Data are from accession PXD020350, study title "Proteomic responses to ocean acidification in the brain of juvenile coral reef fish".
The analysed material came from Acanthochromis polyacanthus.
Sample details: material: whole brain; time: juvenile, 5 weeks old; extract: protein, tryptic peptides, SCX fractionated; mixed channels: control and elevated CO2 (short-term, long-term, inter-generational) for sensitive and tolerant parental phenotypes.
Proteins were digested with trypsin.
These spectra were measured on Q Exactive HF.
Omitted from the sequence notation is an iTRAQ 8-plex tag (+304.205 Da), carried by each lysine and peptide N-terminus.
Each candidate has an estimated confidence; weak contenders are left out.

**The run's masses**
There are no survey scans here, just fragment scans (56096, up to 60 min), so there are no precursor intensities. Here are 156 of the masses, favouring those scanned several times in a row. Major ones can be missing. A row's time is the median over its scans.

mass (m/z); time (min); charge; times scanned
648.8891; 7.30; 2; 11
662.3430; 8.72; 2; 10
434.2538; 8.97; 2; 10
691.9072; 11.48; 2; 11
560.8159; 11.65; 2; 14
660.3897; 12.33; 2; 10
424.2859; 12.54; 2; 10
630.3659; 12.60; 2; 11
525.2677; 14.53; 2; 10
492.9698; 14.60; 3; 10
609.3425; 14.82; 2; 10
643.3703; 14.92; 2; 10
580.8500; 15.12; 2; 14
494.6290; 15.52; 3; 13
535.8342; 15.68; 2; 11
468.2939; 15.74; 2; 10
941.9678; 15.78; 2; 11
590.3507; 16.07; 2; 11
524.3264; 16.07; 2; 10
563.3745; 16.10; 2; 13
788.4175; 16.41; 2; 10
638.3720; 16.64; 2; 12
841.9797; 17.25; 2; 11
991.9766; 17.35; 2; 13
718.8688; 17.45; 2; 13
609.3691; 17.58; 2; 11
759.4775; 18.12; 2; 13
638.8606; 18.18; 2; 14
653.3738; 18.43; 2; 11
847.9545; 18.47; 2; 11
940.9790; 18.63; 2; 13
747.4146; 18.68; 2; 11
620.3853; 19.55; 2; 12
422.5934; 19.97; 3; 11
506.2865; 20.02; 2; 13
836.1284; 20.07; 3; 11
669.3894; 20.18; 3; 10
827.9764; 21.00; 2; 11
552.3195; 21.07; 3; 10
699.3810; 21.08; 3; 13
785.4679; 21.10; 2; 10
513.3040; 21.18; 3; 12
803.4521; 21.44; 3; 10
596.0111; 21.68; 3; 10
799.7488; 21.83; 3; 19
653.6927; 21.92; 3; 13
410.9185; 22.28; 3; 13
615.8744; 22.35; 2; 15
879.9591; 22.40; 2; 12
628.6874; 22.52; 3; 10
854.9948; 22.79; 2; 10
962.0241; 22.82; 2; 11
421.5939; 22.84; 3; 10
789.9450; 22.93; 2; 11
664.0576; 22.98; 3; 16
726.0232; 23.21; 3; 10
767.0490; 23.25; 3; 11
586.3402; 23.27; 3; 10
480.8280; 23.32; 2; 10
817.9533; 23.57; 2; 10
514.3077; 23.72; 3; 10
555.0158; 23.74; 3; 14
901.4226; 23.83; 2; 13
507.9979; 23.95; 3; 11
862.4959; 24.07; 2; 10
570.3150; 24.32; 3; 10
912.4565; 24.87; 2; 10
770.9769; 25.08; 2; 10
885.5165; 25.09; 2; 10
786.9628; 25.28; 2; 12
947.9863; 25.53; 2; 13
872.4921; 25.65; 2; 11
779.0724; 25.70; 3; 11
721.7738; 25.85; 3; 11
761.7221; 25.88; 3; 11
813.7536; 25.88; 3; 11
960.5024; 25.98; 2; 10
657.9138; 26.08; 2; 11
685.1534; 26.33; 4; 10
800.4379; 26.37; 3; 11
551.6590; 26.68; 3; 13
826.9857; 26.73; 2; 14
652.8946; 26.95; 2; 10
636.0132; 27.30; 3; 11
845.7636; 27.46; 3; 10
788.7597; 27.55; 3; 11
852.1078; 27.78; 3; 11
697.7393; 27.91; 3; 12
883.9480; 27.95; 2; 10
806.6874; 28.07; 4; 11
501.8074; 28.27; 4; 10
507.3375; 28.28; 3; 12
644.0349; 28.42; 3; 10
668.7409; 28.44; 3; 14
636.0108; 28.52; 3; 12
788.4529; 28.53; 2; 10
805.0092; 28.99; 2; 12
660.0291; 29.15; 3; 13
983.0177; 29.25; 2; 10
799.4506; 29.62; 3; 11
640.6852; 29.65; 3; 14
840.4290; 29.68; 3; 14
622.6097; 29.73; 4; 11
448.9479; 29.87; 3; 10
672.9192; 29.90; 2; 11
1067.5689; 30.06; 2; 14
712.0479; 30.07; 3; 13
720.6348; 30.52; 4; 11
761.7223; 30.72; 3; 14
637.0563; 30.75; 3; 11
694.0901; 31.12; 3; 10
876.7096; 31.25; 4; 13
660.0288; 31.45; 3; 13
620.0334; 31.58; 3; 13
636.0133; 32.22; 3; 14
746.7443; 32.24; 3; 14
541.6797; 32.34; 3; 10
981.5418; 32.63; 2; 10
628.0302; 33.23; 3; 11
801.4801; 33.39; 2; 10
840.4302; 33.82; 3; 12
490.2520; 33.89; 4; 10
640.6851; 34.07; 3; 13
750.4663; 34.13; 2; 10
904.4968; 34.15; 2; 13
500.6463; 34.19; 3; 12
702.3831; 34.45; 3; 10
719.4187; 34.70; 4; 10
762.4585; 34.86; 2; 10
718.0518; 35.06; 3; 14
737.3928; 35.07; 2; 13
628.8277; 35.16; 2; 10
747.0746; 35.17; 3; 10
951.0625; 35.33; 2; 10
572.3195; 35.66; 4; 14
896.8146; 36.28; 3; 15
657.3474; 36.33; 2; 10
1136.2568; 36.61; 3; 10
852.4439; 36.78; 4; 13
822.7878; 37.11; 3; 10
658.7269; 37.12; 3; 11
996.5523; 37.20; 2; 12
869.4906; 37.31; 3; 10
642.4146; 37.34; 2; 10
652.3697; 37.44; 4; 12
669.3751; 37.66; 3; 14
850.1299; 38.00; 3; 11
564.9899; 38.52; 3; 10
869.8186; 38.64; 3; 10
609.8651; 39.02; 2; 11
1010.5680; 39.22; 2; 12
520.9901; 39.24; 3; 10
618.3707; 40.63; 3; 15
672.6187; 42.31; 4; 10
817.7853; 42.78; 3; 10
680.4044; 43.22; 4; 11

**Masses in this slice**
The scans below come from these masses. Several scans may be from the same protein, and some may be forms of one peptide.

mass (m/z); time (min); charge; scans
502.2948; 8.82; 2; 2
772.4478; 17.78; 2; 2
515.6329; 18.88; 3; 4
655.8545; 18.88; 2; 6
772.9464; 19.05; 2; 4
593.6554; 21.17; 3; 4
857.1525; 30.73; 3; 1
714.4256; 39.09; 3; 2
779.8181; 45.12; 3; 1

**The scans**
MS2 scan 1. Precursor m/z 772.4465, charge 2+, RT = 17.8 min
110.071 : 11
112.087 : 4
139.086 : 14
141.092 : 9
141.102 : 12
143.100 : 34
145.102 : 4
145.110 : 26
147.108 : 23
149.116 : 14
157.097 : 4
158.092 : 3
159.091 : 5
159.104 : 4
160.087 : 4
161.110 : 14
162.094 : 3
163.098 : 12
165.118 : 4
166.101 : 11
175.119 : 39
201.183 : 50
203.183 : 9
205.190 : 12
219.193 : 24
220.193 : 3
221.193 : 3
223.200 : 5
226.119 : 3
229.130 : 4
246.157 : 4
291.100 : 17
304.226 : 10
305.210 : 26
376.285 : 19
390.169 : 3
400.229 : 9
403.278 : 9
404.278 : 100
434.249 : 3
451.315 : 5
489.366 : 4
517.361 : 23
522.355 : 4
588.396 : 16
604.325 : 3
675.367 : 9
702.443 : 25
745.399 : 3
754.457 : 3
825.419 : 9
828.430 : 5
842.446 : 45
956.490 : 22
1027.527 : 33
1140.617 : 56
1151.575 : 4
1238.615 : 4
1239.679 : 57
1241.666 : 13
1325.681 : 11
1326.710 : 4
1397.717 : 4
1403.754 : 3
Labelled peaks: 404.278 b1; 1140.617 y11; 842.446 y8; 175.119 y1; 1027.527 y10; 305.210 tag ion; 702.443 b4; 517.361 b2; 956.490 y9; 376.285 a1; 588.396 b3; 825.419 y8-17; 229.130 y2-17; 246.157 y2; 112.087 immonium R-17; 489.366 a2; 158.092 y1-17; 745.399 y7
Shortlist:
* VLANPGNTQVAR: secure, 99%

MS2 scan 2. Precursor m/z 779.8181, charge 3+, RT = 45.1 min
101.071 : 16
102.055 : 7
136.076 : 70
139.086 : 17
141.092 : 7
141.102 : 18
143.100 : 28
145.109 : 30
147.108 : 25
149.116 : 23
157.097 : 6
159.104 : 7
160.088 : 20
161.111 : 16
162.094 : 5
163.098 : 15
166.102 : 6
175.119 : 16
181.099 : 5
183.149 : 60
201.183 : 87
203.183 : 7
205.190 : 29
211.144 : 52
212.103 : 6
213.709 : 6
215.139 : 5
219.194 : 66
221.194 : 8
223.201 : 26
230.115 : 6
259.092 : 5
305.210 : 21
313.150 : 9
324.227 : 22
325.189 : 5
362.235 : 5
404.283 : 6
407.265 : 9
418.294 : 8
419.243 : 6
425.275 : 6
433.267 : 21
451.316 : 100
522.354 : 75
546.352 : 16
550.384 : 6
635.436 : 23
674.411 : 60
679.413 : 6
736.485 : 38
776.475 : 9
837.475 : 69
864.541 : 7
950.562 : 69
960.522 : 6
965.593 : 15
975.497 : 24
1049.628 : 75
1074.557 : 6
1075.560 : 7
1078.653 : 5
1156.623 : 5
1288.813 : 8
Labelled peaks: 451.316 y1; 1049.628 b7; 522.354 y2; 136.076 immonium Y; 837.475 b5; 950.562 b6; 183.149 PI-28 internal; 674.411 b4; 211.144 PI internal; 736.485 y4; 635.436 y3; 324.227 PIL internal; 433.267 b2; 305.210 tag ion; 101.071 immonium Q; 546.352 b3; 965.593 y6; 1288.813 y9; 864.541 y5; 230.115 TQ internal; 425.275 PILT internal; 212.103 TQ-18 internal; 362.235 b1; 215.139 LT internal
Shortlist:
* GALQYLVPILTQTLAK: secure, 99%

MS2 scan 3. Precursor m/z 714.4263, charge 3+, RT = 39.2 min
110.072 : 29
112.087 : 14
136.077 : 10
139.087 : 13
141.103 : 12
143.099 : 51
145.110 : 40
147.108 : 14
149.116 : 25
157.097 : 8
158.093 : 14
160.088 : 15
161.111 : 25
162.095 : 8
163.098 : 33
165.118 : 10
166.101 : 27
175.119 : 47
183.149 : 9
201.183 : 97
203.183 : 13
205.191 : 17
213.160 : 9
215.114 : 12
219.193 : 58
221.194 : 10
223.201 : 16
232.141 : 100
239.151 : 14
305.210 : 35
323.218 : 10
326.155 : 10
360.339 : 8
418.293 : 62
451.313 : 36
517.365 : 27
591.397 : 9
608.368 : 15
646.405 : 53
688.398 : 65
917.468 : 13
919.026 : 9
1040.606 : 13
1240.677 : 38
Labelled peaks: 232.141 y2; 688.398 y6; 418.293 b1; 646.405 b3; 175.119 y1; 1240.677 y11; 305.210 tag ion; 517.365 b2; 112.087 immonium R-17; 158.093 y1-17; 917.468 y8; 215.114 y2-17
Shortlist:
* LVEVRPLINDLLTEGR: secure, 99%

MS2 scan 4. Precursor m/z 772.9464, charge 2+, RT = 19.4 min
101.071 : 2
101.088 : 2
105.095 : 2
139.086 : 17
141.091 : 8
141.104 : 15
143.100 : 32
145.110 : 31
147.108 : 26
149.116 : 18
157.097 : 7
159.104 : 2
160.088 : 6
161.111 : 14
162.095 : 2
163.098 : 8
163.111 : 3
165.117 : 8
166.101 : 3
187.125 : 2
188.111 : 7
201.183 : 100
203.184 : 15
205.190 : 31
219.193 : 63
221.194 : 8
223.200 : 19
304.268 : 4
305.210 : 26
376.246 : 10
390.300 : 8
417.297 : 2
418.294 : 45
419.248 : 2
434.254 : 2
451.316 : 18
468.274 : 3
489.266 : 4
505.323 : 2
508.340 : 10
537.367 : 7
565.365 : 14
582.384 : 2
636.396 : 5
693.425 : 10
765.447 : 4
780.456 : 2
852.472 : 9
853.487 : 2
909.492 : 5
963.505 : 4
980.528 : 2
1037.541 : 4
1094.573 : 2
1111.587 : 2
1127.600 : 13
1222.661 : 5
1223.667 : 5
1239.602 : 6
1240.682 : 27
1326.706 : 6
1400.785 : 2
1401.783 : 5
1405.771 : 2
Labelled peaks: 418.294 b1; 305.210 tag ion; 451.316 y1; 565.365 b2; 1127.600 y7; 693.425 b3; 508.340 y2; 852.472 y5; 390.300 a1; 537.367 a2; 636.396 y3; 909.492 b5; 963.505 y6-17; 765.447 y4; 1037.541 b6; 780.456 b4; 980.528 y6; 1094.573 b7; 101.071 immonium Q
Shortlist:
* LFQSEQGK: secure, 99%

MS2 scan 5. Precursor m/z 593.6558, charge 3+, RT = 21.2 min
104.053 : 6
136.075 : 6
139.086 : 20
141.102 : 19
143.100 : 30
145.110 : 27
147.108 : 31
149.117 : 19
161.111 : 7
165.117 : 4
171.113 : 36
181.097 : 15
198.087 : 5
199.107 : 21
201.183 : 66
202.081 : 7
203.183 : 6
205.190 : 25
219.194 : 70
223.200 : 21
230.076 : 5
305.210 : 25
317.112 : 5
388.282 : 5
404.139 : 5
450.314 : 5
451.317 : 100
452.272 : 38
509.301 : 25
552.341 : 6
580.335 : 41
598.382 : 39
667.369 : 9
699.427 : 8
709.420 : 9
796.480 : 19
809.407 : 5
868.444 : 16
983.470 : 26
Labelled peaks: 451.317 y1; 580.335 b3; 598.382 y2; 452.272 b1; 983.470 b7; 509.301 b2; 305.210 tag ion; 796.480 y4; 868.444 b6; 667.369 b4; 699.427 y3; 552.341 a3; 404.139 SSND internal
Shortlist:
* FGASSNDPTFK: secure, 99%

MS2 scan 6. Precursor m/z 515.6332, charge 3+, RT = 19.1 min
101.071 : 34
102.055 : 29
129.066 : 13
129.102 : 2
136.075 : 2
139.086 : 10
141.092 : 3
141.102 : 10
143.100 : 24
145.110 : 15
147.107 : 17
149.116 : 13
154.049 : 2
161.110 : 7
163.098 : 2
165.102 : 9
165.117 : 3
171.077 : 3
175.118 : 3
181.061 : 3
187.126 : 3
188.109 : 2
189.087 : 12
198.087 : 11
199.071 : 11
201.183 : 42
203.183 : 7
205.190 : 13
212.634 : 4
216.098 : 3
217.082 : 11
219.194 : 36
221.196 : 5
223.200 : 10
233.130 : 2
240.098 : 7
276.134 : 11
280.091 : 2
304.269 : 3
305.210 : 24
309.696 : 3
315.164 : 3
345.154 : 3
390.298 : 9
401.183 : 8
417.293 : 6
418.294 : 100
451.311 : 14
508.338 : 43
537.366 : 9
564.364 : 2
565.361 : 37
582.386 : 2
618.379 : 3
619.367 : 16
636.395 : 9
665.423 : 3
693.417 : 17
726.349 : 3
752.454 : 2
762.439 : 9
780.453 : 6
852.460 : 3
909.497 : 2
The same neutral mass as scan 4, in a different charge state and at about the same time. Recurring here: that scan's b2, b3, b4, b5, y1, y2, y3 and y5.
Labelled peaks: 418.294 b1; 508.338 y2; 565.361 b2; 101.071 immonium Q; 102.055 immonium E; 305.210 tag ion; 693.417 b3; 619.367 y3-17; 451.311 y1; 537.366 a2; 762.439 b4-18; 636.395 y3; 390.298 a1; 780.453 b4; 665.423 a3; 852.460 y5; 909.497 b5; 752.454 a4
Shortlist:
* LFQSEQGK: secure, 99%

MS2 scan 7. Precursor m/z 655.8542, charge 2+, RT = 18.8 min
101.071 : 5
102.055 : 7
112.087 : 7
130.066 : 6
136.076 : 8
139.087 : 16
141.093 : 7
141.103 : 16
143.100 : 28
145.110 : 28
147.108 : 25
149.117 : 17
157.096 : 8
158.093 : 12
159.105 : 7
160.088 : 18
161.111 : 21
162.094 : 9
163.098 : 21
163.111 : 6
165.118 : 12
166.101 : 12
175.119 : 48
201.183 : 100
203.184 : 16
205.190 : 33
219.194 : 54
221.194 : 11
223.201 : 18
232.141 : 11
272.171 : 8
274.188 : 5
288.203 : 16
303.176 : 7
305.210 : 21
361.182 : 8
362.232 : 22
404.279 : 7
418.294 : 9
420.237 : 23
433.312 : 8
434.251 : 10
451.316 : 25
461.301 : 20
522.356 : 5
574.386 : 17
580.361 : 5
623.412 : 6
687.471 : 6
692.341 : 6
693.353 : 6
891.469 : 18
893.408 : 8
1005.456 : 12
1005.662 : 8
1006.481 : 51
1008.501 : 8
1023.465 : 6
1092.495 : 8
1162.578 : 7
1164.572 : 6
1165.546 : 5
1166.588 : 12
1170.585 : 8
Labelled peaks: 175.119 y1; 420.237 b1; 305.210 tag ion; 891.469 y8; 158.093 y1-17; 232.141 y2; 112.087 immonium R-17
Shortlist:
* DTTAWTVGR: probable, 90%

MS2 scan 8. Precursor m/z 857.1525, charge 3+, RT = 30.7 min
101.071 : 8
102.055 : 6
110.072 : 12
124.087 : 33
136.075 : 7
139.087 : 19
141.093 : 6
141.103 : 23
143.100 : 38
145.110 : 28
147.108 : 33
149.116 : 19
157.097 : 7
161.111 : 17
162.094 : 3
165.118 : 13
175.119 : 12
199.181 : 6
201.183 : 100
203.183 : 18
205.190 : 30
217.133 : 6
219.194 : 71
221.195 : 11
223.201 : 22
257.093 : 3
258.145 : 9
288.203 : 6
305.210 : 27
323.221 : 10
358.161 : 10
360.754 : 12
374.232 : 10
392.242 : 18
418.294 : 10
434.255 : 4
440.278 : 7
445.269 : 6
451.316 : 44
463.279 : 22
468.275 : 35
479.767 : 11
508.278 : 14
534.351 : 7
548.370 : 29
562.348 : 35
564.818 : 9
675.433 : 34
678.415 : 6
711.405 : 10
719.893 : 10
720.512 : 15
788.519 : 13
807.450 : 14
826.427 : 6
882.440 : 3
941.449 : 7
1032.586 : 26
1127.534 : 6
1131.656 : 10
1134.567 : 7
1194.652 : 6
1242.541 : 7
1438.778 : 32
Labelled peaks: 451.316 y1; 562.348 b3; 675.433 b4; 1438.778 y9; 305.210 tag ion; 1032.586 b7; 463.279 b2; 392.242 b1; 788.519 b5; 360.754 y3^2; 1131.656 b8; 358.161 IED internal; 719.893 y9^2; 534.351 a3; 445.269 b2-18; 102.055 immonium E; 1194.652 y7
Shortlist:
* SAVLIEDVPFTEEDIRK: secure, 99%

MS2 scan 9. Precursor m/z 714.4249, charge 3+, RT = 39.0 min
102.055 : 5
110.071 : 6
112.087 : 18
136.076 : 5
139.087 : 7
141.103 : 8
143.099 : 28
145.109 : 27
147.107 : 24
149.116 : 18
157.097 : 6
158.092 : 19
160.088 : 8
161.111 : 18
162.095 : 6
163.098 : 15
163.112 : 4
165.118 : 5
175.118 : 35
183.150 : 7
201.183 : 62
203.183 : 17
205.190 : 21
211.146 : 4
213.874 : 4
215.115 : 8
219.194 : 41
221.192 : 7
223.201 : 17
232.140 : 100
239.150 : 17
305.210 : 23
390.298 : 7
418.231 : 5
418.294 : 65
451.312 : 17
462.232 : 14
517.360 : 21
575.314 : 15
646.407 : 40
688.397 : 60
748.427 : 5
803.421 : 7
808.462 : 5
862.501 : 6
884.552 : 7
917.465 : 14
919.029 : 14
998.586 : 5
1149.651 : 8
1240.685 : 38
Same precursor as scan 3 and at about the same time. The peaks in common include scan 3's b1, b2, b3, y1, y2, y6, y8 and y11.
Labelled peaks: 232.140 y2; 418.294 b1; 688.397 y6; 646.407 b3; 1240.685 y11; 175.118 y1; 305.210 tag ion; 517.360 b2; 158.092 y1-17; 112.087 immonium R-17; 575.314 y5; 462.232 y4; 917.465 y8; 215.115 y2-17; 390.298 a1; 803.421 y7; 884.552 b5-17; 183.150 PL-28 internal; 862.501 y15^2; 102.055 immonium E; 748.427 y13^2; 211.146 PL internal
Shortlist:
* LVEVRPLINDLLTEGR: secure, 99%

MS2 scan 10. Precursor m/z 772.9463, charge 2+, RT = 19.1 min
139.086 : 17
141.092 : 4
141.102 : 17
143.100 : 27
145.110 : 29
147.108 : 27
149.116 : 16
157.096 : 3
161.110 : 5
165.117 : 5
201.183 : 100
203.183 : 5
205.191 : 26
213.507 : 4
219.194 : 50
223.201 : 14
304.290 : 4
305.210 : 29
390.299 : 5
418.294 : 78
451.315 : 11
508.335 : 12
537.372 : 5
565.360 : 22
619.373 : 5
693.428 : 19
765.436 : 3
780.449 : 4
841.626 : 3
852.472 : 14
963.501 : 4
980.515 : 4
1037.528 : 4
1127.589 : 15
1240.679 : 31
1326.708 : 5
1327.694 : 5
Same precursor as scan 4 and at about the same time. Recurring here: that scan's b3, b4, y1, y2, y4, y5, y6 and y7.
Labelled peaks: 418.294 b1; 305.210 tag ion; 565.360 b2; 693.428 b3; 1127.589 y7; 852.472 y5; 508.335 y2; 451.315 y1; 390.299 a1; 619.373 y3-17; 537.372 a2; 780.449 b4; 963.501 y6-17; 980.515 y6; 765.436 y4
Shortlist:
* LFQSEQGK: secure, 99%

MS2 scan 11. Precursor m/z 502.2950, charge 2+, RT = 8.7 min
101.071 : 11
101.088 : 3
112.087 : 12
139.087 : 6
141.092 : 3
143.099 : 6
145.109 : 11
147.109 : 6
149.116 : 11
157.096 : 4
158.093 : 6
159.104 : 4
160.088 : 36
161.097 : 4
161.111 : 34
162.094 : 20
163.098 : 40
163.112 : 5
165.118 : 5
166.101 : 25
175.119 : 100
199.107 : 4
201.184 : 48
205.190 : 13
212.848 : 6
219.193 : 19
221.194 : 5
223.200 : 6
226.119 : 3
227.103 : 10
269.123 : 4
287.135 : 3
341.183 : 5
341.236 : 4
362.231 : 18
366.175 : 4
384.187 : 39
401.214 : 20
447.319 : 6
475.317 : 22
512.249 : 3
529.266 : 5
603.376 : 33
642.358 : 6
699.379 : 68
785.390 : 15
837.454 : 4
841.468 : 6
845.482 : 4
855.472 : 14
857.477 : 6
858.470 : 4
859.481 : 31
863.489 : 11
Labelled peaks: no assignments
Shortlist: unidentified

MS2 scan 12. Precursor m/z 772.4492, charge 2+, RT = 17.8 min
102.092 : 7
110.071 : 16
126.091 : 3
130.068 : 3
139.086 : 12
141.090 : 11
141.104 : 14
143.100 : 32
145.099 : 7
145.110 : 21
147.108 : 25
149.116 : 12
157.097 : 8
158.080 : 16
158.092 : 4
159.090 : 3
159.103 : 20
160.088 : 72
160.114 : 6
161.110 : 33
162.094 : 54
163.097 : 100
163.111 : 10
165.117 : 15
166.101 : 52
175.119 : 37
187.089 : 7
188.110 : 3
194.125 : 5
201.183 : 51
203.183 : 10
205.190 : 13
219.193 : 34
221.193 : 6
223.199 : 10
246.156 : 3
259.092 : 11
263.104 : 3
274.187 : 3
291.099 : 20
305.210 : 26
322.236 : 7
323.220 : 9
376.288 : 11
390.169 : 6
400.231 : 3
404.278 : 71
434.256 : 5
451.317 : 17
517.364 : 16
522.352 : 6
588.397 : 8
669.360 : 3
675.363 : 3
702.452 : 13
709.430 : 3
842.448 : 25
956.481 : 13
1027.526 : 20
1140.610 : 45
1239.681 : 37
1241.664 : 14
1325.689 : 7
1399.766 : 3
Same precursor as scan 1 and at about the same time. The peaks in common include scan 1's b3, b4, y1, y2, y8, y9, y10 and y11.
Labelled peaks: 404.278 b1; 1140.610 y11; 175.119 y1; 305.210 tag ion; 842.448 y8; 1027.526 y10; 517.364 b2; 702.452 b4; 956.481 y9; 376.288 a1; 588.397 b3; 158.092 y1-17; 246.156 y2
Shortlist:
* VLANPGNTQVAR: secure, 99%

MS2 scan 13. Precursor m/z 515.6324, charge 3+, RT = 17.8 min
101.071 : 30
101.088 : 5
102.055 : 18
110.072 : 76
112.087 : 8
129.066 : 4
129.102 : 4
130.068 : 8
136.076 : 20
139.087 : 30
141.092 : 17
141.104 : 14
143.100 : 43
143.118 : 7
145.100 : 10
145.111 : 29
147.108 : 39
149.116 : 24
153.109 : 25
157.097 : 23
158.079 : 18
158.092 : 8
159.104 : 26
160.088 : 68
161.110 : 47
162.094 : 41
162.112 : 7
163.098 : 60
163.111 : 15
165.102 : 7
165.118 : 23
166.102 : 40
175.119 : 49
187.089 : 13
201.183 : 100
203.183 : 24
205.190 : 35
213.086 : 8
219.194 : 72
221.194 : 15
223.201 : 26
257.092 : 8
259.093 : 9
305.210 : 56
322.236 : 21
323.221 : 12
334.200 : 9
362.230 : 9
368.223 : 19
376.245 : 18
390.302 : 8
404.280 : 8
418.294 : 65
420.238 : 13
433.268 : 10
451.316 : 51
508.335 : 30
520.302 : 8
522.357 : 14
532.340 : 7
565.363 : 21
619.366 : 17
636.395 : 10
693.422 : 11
The same precursor as scan 6. Shared peaks include scan 6's b1, b2, b3, y1, y2 and y3.
Labelled peaks: 418.294 b1; 305.210 tag ion; 451.316 y1; 101.071 immonium Q; 508.335 y2; 565.363 b2; 102.055 immonium E; 619.366 y3-17; 693.422 b3; 636.395 y3; 390.302 a1
Shortlist:
* LFQSEQGK: probable, 90%

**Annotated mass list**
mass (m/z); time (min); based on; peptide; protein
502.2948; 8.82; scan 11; unassigned; -
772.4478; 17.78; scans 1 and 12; VLANPGNTQVAR; Karyopherin (importin) beta 1 (A0A3Q1FJK3)
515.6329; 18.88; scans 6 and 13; LFQSEQGK; Serotransferrin (A0A3Q1FJK2)
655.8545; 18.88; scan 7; DTTAWTVGR; Karyopherin (importin) beta 1 (A0A3Q1FJK3)
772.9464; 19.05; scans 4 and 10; LFQSEQGK; Serotransferrin (A0A3Q1FJK2)
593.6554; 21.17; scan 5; FGASSNDPTFK; Serotransferrin (A0A3Q1FJK2)
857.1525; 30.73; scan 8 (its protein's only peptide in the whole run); SAVLIEDVPFTEEDIRK; Ribonuclease, RNase K b (A0A3Q1EXT1) (rests on one peptide)
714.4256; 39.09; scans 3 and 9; LVEVRPLINDLLTEGR; Karyopherin (importin) beta 1 (A0A3Q1FJK3)
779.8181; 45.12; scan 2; GALQYLVPILTQTLAK; Karyopherin (importin) beta 1 (A0A3Q1FJK3)

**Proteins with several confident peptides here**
- Scans 1, 2, 3, 7, 9 and 12: 4 peptides of Karyopherin (importin) beta 1 (A0A3Q1FJK3). These scans cover residues 43-54, 317-332, 426-434 and 836-851 of its 876 residues.
- Scans 4, 5, 6, 10 and 13: 2 peptides of Serotransferrin (A0A3Q1FJK2). These scans cover residues 616-634 of its 699 residues.